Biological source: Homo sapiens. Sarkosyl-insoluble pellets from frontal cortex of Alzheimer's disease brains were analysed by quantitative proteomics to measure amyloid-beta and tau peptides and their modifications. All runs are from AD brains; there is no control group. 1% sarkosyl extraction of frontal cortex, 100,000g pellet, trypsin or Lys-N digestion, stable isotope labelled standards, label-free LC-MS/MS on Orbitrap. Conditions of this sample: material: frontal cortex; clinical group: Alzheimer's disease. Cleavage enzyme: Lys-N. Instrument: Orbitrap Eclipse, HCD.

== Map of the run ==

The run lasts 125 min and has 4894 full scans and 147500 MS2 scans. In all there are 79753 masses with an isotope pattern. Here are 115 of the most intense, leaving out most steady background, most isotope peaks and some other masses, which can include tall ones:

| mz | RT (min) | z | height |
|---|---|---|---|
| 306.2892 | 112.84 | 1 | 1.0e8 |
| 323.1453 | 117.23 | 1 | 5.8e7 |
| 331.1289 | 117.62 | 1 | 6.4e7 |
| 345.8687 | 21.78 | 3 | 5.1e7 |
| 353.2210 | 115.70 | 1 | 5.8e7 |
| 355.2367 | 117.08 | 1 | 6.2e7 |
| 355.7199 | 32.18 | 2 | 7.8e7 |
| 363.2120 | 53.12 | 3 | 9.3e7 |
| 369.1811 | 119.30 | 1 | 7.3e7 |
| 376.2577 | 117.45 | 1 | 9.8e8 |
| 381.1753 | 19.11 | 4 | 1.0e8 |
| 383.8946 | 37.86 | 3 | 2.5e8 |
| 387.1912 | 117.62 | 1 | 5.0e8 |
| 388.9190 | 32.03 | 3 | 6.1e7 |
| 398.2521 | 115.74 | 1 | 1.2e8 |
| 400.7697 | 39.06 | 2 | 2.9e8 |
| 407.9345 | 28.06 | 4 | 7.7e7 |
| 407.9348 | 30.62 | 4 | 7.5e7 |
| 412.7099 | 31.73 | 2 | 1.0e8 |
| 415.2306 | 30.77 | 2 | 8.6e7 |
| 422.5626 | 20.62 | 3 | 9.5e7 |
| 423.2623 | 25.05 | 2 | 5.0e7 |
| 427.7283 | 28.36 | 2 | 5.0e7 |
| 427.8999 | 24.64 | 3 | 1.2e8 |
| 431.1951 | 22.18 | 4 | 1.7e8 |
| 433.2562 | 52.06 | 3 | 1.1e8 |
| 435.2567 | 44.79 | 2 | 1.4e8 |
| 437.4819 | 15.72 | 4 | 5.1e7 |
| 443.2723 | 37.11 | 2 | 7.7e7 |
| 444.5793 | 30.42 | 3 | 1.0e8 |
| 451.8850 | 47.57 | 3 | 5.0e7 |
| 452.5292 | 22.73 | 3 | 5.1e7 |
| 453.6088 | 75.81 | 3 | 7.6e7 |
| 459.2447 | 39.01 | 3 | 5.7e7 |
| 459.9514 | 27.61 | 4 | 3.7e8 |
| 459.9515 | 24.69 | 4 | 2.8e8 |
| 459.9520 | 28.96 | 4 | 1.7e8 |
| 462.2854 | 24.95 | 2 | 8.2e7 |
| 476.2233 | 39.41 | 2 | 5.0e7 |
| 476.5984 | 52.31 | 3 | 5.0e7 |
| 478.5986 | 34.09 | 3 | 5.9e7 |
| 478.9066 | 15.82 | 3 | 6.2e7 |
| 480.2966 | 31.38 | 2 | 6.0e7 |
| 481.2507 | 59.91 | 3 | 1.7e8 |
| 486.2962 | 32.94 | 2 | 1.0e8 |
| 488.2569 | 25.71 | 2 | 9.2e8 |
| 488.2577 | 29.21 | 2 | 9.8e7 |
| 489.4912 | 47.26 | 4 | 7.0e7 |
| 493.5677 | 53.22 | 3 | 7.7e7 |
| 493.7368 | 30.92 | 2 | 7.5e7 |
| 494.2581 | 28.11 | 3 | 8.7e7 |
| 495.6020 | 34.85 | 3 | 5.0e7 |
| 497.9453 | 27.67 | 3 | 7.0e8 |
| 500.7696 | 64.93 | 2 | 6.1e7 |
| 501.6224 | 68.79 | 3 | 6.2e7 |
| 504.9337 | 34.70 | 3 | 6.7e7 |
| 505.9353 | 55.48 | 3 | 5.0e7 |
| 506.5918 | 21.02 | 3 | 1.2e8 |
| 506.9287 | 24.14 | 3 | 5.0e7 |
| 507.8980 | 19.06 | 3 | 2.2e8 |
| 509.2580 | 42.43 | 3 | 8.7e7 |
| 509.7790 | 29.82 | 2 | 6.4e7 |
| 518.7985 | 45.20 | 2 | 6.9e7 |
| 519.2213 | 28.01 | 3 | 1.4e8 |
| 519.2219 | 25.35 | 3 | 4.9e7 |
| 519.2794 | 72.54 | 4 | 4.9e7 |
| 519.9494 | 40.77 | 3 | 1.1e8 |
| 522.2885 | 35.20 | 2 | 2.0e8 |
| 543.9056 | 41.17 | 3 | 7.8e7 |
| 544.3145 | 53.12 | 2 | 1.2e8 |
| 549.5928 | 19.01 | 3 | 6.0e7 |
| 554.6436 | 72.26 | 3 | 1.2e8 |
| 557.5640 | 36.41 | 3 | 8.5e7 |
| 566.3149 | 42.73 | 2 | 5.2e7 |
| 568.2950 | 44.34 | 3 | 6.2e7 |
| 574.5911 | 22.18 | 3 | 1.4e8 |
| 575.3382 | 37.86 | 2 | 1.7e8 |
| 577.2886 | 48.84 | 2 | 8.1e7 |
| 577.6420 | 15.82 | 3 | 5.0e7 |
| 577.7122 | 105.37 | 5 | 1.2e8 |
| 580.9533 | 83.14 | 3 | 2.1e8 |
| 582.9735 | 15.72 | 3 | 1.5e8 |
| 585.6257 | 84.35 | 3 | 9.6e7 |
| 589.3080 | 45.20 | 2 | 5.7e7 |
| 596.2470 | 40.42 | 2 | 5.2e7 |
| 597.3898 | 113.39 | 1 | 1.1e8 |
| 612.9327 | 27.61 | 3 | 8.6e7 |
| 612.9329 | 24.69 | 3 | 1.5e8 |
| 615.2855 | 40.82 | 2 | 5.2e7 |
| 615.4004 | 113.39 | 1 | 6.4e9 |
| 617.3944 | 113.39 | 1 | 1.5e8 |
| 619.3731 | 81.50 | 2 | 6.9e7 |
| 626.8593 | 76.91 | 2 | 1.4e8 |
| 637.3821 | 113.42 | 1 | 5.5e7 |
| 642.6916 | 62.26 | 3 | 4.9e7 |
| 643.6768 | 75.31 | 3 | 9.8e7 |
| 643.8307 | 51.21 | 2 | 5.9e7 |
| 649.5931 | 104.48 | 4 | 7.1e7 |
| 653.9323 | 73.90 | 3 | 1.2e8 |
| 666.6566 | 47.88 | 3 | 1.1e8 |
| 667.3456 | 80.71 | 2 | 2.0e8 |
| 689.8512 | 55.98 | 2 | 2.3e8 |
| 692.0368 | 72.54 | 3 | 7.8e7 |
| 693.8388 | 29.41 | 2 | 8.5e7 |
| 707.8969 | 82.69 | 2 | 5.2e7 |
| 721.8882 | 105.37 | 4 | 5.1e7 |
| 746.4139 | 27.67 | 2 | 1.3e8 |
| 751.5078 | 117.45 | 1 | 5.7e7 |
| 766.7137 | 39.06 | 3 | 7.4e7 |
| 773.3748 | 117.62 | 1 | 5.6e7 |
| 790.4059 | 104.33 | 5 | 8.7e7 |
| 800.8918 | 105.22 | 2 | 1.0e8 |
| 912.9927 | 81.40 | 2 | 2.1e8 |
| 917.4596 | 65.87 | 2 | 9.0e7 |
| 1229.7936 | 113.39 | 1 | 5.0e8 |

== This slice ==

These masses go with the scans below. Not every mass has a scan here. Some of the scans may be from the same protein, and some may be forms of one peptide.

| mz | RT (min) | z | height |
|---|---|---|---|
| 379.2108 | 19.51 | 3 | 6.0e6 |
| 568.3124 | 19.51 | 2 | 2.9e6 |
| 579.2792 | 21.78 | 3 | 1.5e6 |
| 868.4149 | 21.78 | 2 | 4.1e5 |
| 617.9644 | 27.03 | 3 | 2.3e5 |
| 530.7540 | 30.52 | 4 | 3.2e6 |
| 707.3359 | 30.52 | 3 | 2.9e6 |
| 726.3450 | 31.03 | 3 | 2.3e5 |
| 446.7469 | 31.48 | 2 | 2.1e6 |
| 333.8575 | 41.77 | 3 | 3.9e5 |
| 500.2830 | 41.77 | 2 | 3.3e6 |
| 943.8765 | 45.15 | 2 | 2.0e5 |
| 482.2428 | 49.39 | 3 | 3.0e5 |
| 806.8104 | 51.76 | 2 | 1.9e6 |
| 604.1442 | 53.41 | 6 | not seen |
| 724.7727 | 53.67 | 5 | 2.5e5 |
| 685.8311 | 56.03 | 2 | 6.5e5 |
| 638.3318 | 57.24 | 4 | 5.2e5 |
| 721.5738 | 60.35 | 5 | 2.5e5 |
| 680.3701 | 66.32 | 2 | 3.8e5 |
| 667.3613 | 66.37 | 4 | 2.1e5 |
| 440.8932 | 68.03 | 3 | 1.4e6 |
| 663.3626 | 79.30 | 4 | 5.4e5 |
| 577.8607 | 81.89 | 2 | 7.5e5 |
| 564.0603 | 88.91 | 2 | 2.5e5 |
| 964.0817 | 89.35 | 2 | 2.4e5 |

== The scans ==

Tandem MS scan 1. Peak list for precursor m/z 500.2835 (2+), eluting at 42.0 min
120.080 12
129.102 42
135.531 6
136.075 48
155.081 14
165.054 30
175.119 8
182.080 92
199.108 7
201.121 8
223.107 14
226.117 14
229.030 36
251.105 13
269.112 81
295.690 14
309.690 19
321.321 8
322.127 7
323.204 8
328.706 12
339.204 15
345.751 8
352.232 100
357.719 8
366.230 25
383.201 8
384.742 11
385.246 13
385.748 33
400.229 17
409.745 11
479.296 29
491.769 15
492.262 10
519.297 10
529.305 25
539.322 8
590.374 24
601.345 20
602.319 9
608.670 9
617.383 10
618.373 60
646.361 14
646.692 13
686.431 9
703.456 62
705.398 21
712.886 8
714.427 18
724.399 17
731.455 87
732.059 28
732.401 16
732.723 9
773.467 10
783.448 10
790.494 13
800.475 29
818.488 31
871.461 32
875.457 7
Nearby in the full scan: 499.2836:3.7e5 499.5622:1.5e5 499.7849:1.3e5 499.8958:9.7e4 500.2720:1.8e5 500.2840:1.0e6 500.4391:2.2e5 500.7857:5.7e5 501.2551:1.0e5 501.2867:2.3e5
Fragment annotation: {"y1": 182.080, "y2": 269.112, "y6": 724.399, "y7": 871.461, "b4": 519.297, "b5": 618.373, "b5²⁺": 309.690, "b6": 731.455, "b6²⁺": 366.230, "b7": 818.488, "b7²⁺": 409.745, "y2-H2O": 251.105, "b5-NH3": 601.345, "b6-NH3": 714.427, "b6-NH3²⁺": 357.719, "b7-H2O": 800.475, "a5": 590.374, "a6": 703.456, "a7": 790.494, "precursor-NH3²⁺": 491.769, "internal-IS": 201.121, "F immonium": 120.080, "Y immonium": 136.075}
Sequence: KFRSVISY, firm

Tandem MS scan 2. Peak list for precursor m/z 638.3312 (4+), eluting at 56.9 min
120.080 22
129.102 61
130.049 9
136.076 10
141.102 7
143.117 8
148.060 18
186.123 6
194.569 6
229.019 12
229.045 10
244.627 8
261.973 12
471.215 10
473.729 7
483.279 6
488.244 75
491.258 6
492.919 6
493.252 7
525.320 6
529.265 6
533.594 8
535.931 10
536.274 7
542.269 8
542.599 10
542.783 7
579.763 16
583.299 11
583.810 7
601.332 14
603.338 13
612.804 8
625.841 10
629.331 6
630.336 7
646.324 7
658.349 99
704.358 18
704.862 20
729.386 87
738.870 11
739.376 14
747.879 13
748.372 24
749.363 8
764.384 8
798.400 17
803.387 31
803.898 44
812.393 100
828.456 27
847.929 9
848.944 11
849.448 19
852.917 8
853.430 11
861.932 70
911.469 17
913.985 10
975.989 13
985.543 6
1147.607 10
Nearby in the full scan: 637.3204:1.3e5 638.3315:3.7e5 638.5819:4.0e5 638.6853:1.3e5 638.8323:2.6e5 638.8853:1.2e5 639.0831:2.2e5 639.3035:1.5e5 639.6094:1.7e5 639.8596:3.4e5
Fragment annotation: {"y4": 488.244, "y4²⁺": 244.627, "y5": 601.332, "y6": 658.349, "y7": 729.386, "y8": 828.456, "b10²⁺": 583.299, "b12²⁺": 704.358, "b13²⁺": 747.879, "b14²⁺": 812.393, "b15²⁺": 861.932, "b16²⁺": 911.469, "y4-NH3": 471.215, "b13-H2O²⁺": 738.870, "b13-NH3²⁺": 739.376, "b14-H2O²⁺": 803.387, "b14-NH3²⁺": 803.898, "b15-H2O²⁺": 852.917, "b15-NH3²⁺": 853.430, "b12²⁺ iso1": 704.862}
Sequence: KILRGQDHC[Carbamidomethyl]GIESEVVAGIPRTD, good

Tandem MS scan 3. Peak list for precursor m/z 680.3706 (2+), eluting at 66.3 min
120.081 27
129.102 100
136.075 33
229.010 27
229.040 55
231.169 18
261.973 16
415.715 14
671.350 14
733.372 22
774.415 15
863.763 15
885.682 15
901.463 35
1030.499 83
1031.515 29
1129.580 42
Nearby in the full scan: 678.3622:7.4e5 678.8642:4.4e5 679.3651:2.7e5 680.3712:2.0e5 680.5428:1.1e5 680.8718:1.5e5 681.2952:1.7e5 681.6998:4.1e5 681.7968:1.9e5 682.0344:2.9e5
Fragment annotation: {"y2": 231.169, "b7": 733.372, "b8²⁺": 415.715, "b9": 901.463, "b10": 1030.499, "b11": 1129.580}
Sequence: KTISTSDPAEVLV, good

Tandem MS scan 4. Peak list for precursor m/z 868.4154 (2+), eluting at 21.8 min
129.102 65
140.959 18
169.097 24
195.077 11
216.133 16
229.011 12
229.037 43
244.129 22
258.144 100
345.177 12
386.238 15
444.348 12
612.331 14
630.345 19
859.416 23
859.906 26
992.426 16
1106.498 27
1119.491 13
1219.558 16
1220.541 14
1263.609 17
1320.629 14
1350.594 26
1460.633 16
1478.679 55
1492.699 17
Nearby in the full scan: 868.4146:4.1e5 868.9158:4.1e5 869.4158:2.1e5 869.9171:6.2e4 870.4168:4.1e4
Fragment annotation: {"y3": 258.144, "y4": 386.238, "y11": 1106.498, "y12": 1219.558, "y13": 1320.629, "y15": 1492.699, "b2": 244.129, "b3": 345.177, "b6": 630.345, "b10": 1119.491, "b13": 1350.594, "b14": 1478.679, "b6-H2O": 612.331, "a2": 216.133, "precursor-H2O²⁺": 859.416, "precursor-NH3²⁺": 859.906, "internal-PA": 169.097}
Sequence: KDTATLNC[Carbamidomethyl]QSSGSKPAA, firm

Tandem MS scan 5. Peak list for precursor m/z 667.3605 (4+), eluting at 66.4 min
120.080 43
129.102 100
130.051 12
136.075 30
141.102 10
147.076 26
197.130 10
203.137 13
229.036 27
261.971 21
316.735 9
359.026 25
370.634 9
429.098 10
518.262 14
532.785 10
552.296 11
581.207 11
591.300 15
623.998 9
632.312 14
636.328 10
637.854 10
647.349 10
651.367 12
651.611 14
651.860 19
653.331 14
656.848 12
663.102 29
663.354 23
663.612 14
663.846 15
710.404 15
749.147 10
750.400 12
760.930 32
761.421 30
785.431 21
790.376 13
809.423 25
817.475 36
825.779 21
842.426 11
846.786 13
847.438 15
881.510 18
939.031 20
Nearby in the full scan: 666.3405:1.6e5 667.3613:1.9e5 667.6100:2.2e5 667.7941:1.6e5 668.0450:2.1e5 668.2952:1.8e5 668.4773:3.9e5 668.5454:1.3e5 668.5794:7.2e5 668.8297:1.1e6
Fragment annotation: {"y12²⁺": 710.404, "y13²⁺": 760.930, "y14²⁺": 817.475, "y15²⁺": 881.510, "y16²⁺": 939.031, "y22³⁺": 846.786, "b7": 790.376, "precursor-CH4SO⁴⁺": 651.367, "precursor-NH3⁴⁺": 663.102, "F immonium": 120.080, "precursor-NH3⁴⁺ iso1": 663.354}
Sequence: KNASEM[Oxidation]IDKLTLTFNRTRQAVIT, good

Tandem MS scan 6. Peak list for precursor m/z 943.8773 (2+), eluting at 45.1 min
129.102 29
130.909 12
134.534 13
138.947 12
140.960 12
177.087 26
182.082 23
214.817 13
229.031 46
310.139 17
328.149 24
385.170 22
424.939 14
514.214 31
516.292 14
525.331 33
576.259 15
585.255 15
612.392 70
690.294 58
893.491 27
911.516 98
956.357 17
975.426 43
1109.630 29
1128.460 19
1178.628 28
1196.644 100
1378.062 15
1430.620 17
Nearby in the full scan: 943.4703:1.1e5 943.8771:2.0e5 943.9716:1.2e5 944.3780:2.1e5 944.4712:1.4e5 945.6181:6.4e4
Fragment annotation: {"y1": 182.082, "b6": 576.259, "b11": 1128.460}
Sequence: KSDSGTYGC[Carbamidomethyl]TATSNMGSY, tentative
Probably mixed in: KPVTVSPTTPTSPTEGEAS/2 at m/z 943.47, with y2 177.087, y7 690.294, b9 911.516, y10 975.426, b12 1196.644

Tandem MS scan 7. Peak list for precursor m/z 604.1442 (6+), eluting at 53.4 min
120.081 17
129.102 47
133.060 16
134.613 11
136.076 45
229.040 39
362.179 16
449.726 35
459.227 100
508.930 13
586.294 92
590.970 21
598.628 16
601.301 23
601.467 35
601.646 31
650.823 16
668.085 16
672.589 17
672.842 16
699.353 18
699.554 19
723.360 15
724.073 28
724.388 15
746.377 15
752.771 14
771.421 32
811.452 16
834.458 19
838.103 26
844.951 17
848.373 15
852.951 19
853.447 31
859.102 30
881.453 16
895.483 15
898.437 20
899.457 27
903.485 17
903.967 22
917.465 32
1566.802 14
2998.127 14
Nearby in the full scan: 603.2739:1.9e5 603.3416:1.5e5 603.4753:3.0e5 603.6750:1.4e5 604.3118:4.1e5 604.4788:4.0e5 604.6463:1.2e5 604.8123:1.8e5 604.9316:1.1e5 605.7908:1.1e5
Fragment annotation: {"y5": 586.294, "y6": 723.360, "y6²⁺": 362.179, "y8": 917.465, "y8²⁺": 459.227, "b14²⁺": 771.421, "b15²⁺": 852.951, "b16²⁺": 903.485, "y8-H2O": 899.457, "b3-H2O²⁺": 120.081, "b7-NH3": 699.353, "precursor-NH3⁶⁺": 601.301, "Y immonium": 136.076, "precursor-NH3⁶⁺ iso1": 601.467, "b15²⁺ iso1": 853.447}
Sequence: KGADRSTSQRIEVLYTPTAM[Oxidation]IRPDPPHPREGQ, tentative

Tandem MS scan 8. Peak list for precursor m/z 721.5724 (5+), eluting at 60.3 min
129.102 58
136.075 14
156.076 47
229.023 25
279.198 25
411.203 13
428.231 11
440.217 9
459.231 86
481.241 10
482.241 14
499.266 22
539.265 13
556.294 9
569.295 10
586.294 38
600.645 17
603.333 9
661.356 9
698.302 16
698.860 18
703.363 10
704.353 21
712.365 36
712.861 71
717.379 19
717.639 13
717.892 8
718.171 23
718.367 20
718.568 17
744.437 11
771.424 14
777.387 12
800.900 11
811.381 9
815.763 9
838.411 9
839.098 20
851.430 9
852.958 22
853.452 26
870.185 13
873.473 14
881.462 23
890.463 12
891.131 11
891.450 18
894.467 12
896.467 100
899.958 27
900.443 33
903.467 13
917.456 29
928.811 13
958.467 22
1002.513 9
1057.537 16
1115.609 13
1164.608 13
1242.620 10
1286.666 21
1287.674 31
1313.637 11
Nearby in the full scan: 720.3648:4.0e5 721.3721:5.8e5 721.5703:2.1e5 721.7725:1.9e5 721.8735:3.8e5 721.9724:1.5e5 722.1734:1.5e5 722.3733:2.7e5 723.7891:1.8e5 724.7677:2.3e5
Fragment annotation: {"y5": 586.294, "y8": 917.456, "y8²⁺": 459.231, "y14²⁺": 800.900, "y15²⁺": 851.430, "y16²⁺": 899.958, "b14²⁺": 771.424, "b15²⁺": 852.958, "b16²⁺": 903.467, "b18²⁺": 1002.513, "b23²⁺": 1286.666, "b24³⁺": 896.467, "b25³⁺": 928.811, "y8-NH3": 900.443, "y16-NH3²⁺": 891.450, "b16-H2O²⁺": 894.467, "precursor-NH3⁵⁺": 718.171, "Y immonium": 136.075, "precursor-NH3⁵⁺ iso1": 718.367, "precursor-NH3⁵⁺ iso2": 718.568}
Sequence: KGADRSTSQRIEVLYTPTAMIRPDPPHPREGQ, good

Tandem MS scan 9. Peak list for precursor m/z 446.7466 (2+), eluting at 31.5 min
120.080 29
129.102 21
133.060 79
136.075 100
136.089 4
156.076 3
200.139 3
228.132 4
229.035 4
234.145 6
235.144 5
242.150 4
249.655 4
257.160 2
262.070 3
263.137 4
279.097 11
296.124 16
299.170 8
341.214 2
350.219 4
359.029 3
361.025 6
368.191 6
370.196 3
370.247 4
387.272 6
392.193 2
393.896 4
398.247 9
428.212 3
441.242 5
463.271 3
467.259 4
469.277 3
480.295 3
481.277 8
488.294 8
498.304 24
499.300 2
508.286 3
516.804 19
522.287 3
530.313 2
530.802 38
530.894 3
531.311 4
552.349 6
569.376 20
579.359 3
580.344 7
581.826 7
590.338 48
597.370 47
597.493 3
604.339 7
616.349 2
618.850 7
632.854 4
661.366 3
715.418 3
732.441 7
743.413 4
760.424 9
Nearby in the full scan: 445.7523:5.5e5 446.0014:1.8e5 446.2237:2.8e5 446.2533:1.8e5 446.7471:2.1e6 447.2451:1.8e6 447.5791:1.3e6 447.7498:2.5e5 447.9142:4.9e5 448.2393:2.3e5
Fragment annotation: {"y1": 133.060, "y2": 296.124, "b2": 200.139, "b3": 257.160, "b4": 370.247, "b5": 498.304, "b5²⁺": 249.655, "b6": 597.370, "b7": 760.424, "y2-NH3": 279.097, "b5-H2O": 480.295, "b5-NH3": 481.277, "b6-H2O": 579.359, "b6-NH3": 580.344, "b7-NH3": 743.413, "a6": 569.376, "a7": 732.441, "internal-QV": 228.132, "internal-VY-CO": 235.144, "internal-LQ": 242.150, "internal-VY": 263.137, "internal-GLQ": 299.170, "Y immonium": 136.075}
Sequence: KAGLQVYN, firm

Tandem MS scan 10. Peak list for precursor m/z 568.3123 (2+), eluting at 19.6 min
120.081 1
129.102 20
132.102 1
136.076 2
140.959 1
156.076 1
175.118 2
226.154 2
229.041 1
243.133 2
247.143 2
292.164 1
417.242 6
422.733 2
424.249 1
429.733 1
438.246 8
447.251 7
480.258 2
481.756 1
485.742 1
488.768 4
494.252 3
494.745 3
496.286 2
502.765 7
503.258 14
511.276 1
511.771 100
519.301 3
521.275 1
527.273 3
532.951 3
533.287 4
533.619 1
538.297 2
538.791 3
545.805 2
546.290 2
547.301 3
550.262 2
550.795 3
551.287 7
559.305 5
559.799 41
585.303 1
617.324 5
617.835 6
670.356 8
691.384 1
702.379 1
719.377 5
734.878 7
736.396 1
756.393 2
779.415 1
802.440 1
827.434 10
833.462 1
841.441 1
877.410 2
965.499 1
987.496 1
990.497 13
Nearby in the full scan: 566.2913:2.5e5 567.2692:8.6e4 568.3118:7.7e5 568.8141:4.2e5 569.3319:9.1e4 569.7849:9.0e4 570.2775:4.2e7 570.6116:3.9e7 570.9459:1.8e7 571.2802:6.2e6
Fragment annotation: {"y1": 132.102, "y3": 417.242, "y4": 546.290, "y5": 617.324, "y7²⁺": 422.733, "b2": 292.164, "b4": 519.301, "b6": 719.377, "b7²⁺": 438.246, "b8²⁺": 502.765, "y2-H2O": 243.133, "y6-NH3": 756.393, "y7-NH3": 827.434, "y8-NH3": 990.497, "b7-NH3²⁺": 429.733, "b8-NH3": 987.496, "b8-NH3²⁺": 494.252, "a6": 691.384, "precursor-H2O²⁺": 559.305, "precursor-NH3²⁺": 559.799, "Y immonium": 136.076}
Sequence: KYARAEREL, firm

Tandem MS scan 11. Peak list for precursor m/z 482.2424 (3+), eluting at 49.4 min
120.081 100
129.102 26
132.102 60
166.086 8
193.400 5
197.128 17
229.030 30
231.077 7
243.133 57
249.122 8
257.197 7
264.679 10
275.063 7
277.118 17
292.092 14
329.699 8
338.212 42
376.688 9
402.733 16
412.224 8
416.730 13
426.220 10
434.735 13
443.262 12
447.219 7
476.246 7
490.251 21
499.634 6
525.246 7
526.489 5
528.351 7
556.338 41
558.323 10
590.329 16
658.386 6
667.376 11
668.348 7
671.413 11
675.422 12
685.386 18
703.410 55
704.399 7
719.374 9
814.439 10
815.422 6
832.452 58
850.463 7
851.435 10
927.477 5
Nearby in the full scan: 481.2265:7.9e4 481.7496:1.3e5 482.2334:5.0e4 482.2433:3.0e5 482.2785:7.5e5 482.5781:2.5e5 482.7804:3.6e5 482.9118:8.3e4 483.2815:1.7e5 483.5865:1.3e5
Fragment annotation: {"y1": 166.086, "b5": 525.246, "b7²⁺": 376.688, "b8": 851.435, "b8²⁺": 426.220, "b9²⁺": 490.251, "precursor-H2O³⁺": 476.246, "F immonium": 120.081}
Sequence: KGDSHLNVQVSNF, good

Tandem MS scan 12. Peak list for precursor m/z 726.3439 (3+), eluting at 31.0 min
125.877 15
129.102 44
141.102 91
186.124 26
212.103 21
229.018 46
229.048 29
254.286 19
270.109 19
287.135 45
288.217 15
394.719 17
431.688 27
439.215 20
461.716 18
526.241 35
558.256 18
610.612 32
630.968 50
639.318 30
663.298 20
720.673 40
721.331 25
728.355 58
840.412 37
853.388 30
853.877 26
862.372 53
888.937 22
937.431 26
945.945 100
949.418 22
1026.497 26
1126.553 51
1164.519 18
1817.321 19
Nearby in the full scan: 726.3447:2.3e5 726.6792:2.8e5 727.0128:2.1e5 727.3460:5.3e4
Fragment annotation: {"y3": 287.135, "y10": 1126.553, "b1": 186.124, "b6": 728.355, "b8²⁺": 461.716, "b9²⁺": 526.241, "b16²⁺": 945.945, "y3-NH3": 270.109, "b16-NH3²⁺": 937.431, "precursor-NH3³⁺": 720.673}
Sequence: [Carbamidomethyl]-KGDQELHGEPTRIQEDPNG, speculative or KGD[Carbamidomethyl]QELHGEPTRIQEDPNG, speculative or KGDQE[Carbamidomethyl]LHGEPTRIQEDPNG, speculative

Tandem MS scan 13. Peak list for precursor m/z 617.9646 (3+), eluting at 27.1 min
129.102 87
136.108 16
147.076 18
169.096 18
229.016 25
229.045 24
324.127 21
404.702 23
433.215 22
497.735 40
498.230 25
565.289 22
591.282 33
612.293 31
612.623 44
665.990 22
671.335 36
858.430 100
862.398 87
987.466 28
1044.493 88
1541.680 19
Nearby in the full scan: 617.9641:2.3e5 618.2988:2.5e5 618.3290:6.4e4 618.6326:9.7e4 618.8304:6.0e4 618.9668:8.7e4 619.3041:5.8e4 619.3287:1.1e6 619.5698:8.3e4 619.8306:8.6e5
Fragment annotation: {"y7": 858.430, "y8": 987.466, "y9": 1044.493, "y10²⁺": 591.282, "y15²⁺": 862.398, "b6": 671.335, "b7²⁺": 404.702, "b8²⁺": 433.215, "b9²⁺": 497.735, "b2-NH3": 169.096, "precursor-NH3³⁺": 612.293, "precursor-NH3³⁺ iso1": 612.623}
Sequence: KGDQELHGEPTRIQED, good

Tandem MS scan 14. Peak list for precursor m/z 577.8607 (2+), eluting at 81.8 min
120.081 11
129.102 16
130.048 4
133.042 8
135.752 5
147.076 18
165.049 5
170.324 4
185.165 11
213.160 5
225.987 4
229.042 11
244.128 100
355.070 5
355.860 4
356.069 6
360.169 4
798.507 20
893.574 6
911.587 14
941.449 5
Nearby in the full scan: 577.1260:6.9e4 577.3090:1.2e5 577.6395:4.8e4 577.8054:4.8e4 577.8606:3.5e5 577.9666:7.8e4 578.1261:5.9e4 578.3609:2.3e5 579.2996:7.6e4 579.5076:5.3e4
Fragment annotation: {"y1": 147.076, "y2": 244.128, "b8": 798.507, "b9": 911.587, "y1-NH3": 130.048, "b9-H2O": 893.574, "internal-LV-CO": 185.165, "internal-LV": 213.160}
Sequence: KSLVTVLGIPQ, good

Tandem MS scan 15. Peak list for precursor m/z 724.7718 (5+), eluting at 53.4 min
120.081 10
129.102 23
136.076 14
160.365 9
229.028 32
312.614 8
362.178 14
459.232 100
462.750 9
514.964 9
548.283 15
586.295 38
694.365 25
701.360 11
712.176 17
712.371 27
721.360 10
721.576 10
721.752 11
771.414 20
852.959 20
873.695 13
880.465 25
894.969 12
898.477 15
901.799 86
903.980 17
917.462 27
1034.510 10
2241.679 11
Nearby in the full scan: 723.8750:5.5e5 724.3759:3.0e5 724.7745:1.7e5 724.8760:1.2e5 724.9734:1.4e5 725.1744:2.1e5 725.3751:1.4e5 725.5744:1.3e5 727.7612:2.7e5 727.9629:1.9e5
Relative to scan 8, this peptide measures about 16.00 Da heavier. Shared peaks include scan 8's b14²⁺, b15²⁺, y5, y8 and y8²⁺. Shifted by that mass, divided by the ion's charge: that scan's b24³⁺ to 901.799.
Fragment annotation: {"y5": 586.295, "y6²⁺": 362.178, "y8": 917.462, "y8²⁺": 459.232, "b14²⁺": 771.414, "b15²⁺": 852.959, "b24³⁺": 901.799, "b3-H2O²⁺": 120.081, "b16-NH3²⁺": 894.969, "precursor-NH3⁵⁺": 721.360, "Y immonium": 136.076}
Sequence: KGADRSTSQRIEVLYTPTAM[Oxidation]IRPDPPHPREGQ, tentative

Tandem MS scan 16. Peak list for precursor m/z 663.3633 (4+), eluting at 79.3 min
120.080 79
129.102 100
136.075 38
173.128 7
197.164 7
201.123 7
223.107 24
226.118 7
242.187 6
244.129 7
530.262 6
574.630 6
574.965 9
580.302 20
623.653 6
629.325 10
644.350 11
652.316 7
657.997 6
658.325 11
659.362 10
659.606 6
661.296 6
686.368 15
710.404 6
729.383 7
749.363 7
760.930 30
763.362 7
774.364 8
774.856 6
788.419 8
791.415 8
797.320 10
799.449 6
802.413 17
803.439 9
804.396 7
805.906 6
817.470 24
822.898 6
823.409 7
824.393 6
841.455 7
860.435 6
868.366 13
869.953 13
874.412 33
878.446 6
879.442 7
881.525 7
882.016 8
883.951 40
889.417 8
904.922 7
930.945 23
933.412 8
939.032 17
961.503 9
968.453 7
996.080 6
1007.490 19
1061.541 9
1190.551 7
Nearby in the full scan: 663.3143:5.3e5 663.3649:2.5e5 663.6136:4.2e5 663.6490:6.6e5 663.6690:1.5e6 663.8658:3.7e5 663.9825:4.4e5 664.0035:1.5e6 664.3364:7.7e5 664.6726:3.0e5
Against scan 5, this peptide measures about 15.99 Da lighter. Recurring here: scan 5's y12²⁺, y13²⁺, y14²⁺, y15²⁺ and y16²⁺. Moved by the same mass, divided by the ion's charge: scan 5's y22³⁺ to 841.455.
Fragment annotation: {"y12²⁺": 710.404, "y13²⁺": 760.930, "y14²⁺": 817.470, "y15²⁺": 881.525, "y16²⁺": 939.032, "y21³⁺": 803.439, "y22³⁺": 841.455, "b5": 530.262, "b6": 661.296, "b8": 889.417, "b2-NH3": 226.118, "b14-NH3²⁺": 788.419, "F immonium": 120.080}
Sequence: KNASEMIDKLTLTFNRTRQAVIT, good
Probably mixed in: KC[Carbamidomethyl]LELFSELAEDKENY/3 at m/z 663.31, with b6 791.415, y7 868.366, b7 878.446, b8 1007.490

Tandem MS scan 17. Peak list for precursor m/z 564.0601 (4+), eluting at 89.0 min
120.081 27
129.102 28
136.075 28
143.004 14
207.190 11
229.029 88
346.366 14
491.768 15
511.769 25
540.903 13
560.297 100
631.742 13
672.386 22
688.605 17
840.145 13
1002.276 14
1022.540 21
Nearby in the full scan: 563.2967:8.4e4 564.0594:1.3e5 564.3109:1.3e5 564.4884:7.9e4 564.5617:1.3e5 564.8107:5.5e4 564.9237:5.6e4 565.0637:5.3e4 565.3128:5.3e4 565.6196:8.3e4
Fragment annotation: {"y9": 1022.540, "y9²⁺": 511.769, "y10²⁺": 560.297, "b6": 672.386, "Y immonium": 136.075}
Sequence: KTDTLLYSVLPPSVANELRH, tentative

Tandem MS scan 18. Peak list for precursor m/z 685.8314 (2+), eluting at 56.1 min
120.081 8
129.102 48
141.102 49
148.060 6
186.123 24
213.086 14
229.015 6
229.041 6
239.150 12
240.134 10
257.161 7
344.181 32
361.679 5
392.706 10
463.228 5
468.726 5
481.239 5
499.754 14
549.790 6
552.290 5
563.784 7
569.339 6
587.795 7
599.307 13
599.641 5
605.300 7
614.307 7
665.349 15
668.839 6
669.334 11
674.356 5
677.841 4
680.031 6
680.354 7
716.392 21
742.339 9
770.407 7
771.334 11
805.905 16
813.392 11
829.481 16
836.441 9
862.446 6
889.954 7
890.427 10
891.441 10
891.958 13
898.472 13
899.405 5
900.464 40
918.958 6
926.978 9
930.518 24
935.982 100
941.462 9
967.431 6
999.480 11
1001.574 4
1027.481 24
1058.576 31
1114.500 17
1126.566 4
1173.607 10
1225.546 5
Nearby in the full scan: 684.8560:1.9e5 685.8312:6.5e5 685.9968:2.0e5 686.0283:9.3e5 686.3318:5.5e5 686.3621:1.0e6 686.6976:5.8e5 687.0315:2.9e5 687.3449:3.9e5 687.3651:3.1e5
Fragment annotation: {"y3": 344.181, "y4": 481.239, "y8": 967.431, "y9": 1114.500, "b2": 257.161, "b7": 890.427, "b8": 1027.481, "y4-H2O": 463.228, "y10-NH3": 1225.546, "b2-H2O": 239.150, "b2-NH3": 240.134, "F immonium": 120.081}
Sequence: KQFEDELHPDL, good

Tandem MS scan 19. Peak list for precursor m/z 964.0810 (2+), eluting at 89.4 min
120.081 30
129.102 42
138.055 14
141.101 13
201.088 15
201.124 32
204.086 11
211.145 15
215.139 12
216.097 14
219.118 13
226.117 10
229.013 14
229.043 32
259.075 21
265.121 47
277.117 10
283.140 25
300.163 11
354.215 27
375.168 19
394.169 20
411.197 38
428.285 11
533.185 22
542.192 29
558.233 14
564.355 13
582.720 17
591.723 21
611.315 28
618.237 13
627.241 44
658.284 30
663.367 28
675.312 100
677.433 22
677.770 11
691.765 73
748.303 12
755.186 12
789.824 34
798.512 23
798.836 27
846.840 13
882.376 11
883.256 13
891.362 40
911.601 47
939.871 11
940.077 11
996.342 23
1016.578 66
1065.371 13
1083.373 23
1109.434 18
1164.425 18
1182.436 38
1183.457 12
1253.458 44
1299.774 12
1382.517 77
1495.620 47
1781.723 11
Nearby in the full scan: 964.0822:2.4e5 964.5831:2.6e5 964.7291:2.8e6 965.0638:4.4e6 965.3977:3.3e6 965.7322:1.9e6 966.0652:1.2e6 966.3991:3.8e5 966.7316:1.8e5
Relative to scan 14, this peptide measures about 772.44 Da heavier. The peaks in common include scan 14's b8 and b9. Shifted by that mass: scan 14's y2 to 1016.578 (y9 here).
Fragment annotation: {"y6": 663.367, "y9": 1016.578, "y12": 1299.774, "b4": 428.285, "b8": 798.512, "b9": 911.601}
Sequence: KSLVTVLGIPQKPIITGY, good

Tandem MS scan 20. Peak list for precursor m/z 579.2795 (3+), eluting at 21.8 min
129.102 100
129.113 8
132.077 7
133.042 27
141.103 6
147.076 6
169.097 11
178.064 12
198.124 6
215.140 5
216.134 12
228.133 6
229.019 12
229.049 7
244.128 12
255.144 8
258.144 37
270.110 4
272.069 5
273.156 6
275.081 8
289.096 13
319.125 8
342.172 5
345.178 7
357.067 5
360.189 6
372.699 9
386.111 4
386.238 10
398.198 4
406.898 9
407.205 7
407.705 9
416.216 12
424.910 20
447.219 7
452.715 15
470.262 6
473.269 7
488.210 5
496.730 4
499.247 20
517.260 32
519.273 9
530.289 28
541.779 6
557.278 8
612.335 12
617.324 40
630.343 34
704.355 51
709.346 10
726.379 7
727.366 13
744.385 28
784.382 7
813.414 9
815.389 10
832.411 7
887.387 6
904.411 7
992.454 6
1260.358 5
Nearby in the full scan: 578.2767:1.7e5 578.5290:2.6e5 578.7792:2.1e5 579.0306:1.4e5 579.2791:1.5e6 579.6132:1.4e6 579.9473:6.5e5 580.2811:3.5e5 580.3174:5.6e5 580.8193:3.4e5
The same neutral mass as scan 4, in a different charge state and at about the same time. Shared peaks include that scan's b2, b3, b6, y3 and y4.
Fragment annotation: {"y3": 258.144, "y4": 386.238, "y5": 473.269, "y6": 530.289, "y7": 617.324, "y8": 704.355, "y9": 832.411, "y10": 992.454, "y10²⁺": 496.730, "b2": 244.128, "b3": 345.178, "b4": 416.216, "b5": 517.260, "b6": 630.343, "b7": 744.385, "b7²⁺": 372.699, "b8": 904.411, "b8²⁺": 452.715, "y5-H2O²⁺": 228.133, "y9-NH3": 815.389, "y9-H2O²⁺": 407.705, "y10-NH3²⁺": 488.210, "b4-H2O": 398.198, "b5-H2O": 499.247, "b6-H2O": 612.335, "b7-H2O": 726.379, "b7-NH3": 727.366, "b8-NH3": 887.387, "a2": 216.134, "internal-PA-CO": 141.103, "internal-PA": 169.097, "internal-TL": 215.140, "internal-GSK-H2O": 255.144, "internal-GSK": 273.156, "internal-NC[Carbamidomethyl]": 275.081, "internal-C[Carbamidomethyl]Q": 289.096, "internal-SSGS": 319.125, "internal-SGSK": 360.189, "C(cam) immonium": 133.042}
Sequence: KDTATLNC[Carbamidomethyl]QSSGSKPAA, firm

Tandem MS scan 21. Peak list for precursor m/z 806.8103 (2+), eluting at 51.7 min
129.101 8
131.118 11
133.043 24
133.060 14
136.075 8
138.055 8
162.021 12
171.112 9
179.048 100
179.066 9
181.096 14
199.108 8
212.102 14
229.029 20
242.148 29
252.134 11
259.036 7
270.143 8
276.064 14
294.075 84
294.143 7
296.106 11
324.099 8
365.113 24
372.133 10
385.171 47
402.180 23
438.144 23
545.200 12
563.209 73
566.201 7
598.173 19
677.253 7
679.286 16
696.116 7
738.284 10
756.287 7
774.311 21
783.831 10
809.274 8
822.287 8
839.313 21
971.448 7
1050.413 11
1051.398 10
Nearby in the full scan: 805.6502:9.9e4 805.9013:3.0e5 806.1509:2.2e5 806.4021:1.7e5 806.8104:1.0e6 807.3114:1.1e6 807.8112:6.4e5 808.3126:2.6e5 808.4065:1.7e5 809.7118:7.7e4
Fragment annotation: {"y1": 179.048, "y2": 294.075, "y3": 365.113, "y5": 563.209, "y6": 677.253, "y7": 774.311, "b2": 242.148, "b3": 402.180, "b5": 679.286, "b6": 839.313, "b8": 1050.413, "y2-H2O": 276.064, "y5-H2O": 545.200, "y7-H2O": 756.287, "b6-NH3": 822.287, "internal-PT-CO": 171.112, "internal-PT-H2O": 181.096, "internal-PT": 199.108, "internal-PN": 212.102, "internal-PTA-H2O": 252.134, "internal-PTA": 270.143, "internal-C[Carbamidomethyl]Y-CO": 296.106, "internal-C[Carbamidomethyl]Y": 324.099, "internal-NC[Carbamidomethyl]P": 372.133, "internal-PTAD": 385.171, "internal-C[Carbamidomethyl]YN": 438.144, "internal-QC[Carbamidomethyl]YN": 566.201, "internal-C[Carbamidomethyl]YNC[Carbamidomethyl]": 598.173, "C(cam) immonium": 133.043, "Y immonium": 136.075}
Sequence: LQC[Carbamidomethyl]YNC[Carbamidomethyl]PNPTADC[Carbamidomethyl], firm

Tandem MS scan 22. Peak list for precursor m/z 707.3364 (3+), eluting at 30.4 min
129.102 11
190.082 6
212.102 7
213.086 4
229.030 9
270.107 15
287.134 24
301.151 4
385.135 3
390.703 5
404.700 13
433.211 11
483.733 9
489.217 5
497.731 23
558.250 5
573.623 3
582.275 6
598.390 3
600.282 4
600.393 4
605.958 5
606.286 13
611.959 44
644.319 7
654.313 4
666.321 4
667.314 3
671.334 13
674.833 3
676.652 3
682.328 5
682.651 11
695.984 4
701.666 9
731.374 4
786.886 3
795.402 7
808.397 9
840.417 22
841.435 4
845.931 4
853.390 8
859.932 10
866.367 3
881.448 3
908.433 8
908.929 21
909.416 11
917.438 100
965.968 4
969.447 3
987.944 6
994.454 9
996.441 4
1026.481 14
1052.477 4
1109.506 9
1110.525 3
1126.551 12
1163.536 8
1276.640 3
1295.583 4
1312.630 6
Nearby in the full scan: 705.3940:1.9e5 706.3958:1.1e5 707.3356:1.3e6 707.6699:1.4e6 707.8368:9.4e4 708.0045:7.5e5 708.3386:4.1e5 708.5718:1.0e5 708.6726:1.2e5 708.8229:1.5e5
Against scan 13, the neutral mass is about 268.12 Da heavier. Shared peaks include that scan's b6, b7²⁺, b8²⁺ and b9²⁺. Moved by the same mass, divided by the ion's charge: that scan's y7 to 1126.551 (y10 here), y15²⁺ to 996.441 (y18²⁺ here).
Fragment annotation: {"y2": 190.082, "y3": 287.134, "y10": 1126.551, "y18²⁺": 996.441, "b3": 301.151, "b5": 558.250, "b6": 671.334, "b7": 808.397, "b7²⁺": 404.700, "b8²⁺": 433.211, "b9": 994.454, "b9²⁺": 497.731, "b12²⁺": 674.833, "b13²⁺": 731.374, "b14²⁺": 795.402, "b15²⁺": 859.932, "b16²⁺": 917.438, "b17²⁺": 965.968, "y3-NH3": 270.107, "y4-NH3": 385.135, "y10-NH3": 1109.506, "y12-NH3": 1295.583, "y18-NH3²⁺": 987.944, "b6-NH3": 654.313, "b9-NH3²⁺": 489.217, "b12-NH3²⁺": 666.321, "b14-NH3²⁺": 786.886, "b16-H2O²⁺": 908.433, "b16-NH3²⁺": 908.929, "precursor-NH3³⁺": 701.666, "internal-PN": 212.102, "internal-DP": 213.086}
Sequence: KGDQELHGEPTRIQEDPNG, firm

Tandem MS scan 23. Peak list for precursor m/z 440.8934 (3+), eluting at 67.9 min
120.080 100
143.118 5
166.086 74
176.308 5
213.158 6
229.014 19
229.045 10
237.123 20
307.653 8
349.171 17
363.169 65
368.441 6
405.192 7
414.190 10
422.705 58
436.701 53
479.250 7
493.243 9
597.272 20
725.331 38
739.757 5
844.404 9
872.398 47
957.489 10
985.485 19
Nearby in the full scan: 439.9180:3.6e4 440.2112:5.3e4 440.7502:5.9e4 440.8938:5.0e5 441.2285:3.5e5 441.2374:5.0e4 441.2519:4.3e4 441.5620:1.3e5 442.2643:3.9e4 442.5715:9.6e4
Fragment annotation: {"y1": 166.086, "y2": 237.123, "b5": 597.272, "b6": 725.331, "b6²⁺": 363.169, "b7": 872.398, "b7²⁺": 436.701, "b8": 985.485, "b8²⁺": 493.243, "a7": 844.404, "a8": 957.489, "internal-LV": 213.158, "F immonium": 120.080}
Sequence: RTHSDQFLVAF, firm

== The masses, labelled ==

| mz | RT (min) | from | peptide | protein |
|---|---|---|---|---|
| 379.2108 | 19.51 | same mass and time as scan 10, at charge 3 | KYARAEREL | ATP5F1C |
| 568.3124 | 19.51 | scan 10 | KYARAEREL | ATP5F1C |
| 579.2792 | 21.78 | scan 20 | KDTATLNC[Carbamidomethyl]QSSGSKPAA | CADM3 |
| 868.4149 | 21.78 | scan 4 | KDTATLNC[Carbamidomethyl]QSSGSKPAA | CADM3 |
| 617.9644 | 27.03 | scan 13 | KGDQELHGEPTRIQED | CADM3 |
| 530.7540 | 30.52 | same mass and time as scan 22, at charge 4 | KGDQELHGEPTRIQEDPNG | CADM3 |
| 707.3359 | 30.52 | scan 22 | KGDQELHGEPTRIQEDPNG | CADM3 |
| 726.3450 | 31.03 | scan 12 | [Carbamidomethyl]-KGDQELHGEPTRIQEDPNG (only a guess) | CADM3, if the peptide is right |
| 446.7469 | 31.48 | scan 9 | KAGLQVYN | CD59 |
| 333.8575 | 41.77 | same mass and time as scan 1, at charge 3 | KFRSVISY | ATP5F1C |
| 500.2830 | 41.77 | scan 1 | KFRSVISY | ATP5F1C |
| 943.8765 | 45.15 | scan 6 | KSDSGTYGC[Carbamidomethyl]TATSNMGSY (uncertain) | CADM3, if the peptide is right |
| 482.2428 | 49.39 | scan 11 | KGDSHLNVQVSNF | MTDH |
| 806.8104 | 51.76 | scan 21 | LQC[Carbamidomethyl]YNC[Carbamidomethyl]PNPTADC[Carbamidomethyl] | CD59 |
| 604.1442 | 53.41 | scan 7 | KGADRSTSQRIEVLYTPTAM[Oxidation]IRPDPPHPREGQ (uncertain) | CADM3, if the peptide is right |
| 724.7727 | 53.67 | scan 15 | KGADRSTSQRIEVLYTPTAM[Oxidation]IRPDPPHPREGQ (uncertain) | CADM3, if the peptide is right |
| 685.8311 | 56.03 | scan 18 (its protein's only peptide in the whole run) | KQFEDELHPDL | PPIL1 (rests on one peptide) |
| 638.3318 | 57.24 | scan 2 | KILRGQDHC[Carbamidomethyl]GIESEVVAGIPRTD | CTSB |
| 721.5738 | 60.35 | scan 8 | KGADRSTSQRIEVLYTPTAMIRPDPPHPREGQ | CADM3 |
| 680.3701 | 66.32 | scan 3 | KTISTSDPAEVLV | MTDH |
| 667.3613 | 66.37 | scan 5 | KNASEM[Oxidation]IDKLTLTFNRTRQAVIT | ATP5F1C |
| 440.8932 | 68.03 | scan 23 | RTHSDQFLVAF | ATP5F1C |
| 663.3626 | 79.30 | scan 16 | KNASEMIDKLTLTFNRTRQAVIT | ATP5F1C |
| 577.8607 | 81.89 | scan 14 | KSLVTVLGIPQ | CADM3 |
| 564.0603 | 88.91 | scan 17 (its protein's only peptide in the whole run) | KTDTLLYSVLPPSVANELRH (uncertain) | GUCY1B1, if the peptide is right (rests on one peptide) |
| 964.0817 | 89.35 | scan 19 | KSLVTVLGIPQKPIITGY | CADM3 |

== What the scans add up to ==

- Scans 1, 5, 10, 16 and 23: 4 peptides of ATP synthase F(1) complex subunit gamma, mitochondrial (ATP5F1C, P36542). These scans cover residues 55-63, 143-153, 189-196 and 262-284 of its 298 residues.
- Scans 3 and 11: 2 peptides of Protein LYRIC (MTDH, Q86UE4). These scans cover residues 248-260 and 491-503 of its 582 residues.
- Scans 4, 8, 13, 14, 19, 20 and 22: 6 peptides of Cell adhesion molecule 3 (CADM3, Q8N126). These scans cover residues 121-138, 145-161, 167-185 and 217-248 of its 398 residues. Scans 6, 7, 12 and 15 may belong here too.
- Scans 9 and 21: 2 peptides of CD59 glycoprotein (CD59, P13987). These scans cover residues 26-38 and 55-62 of its 128 residues.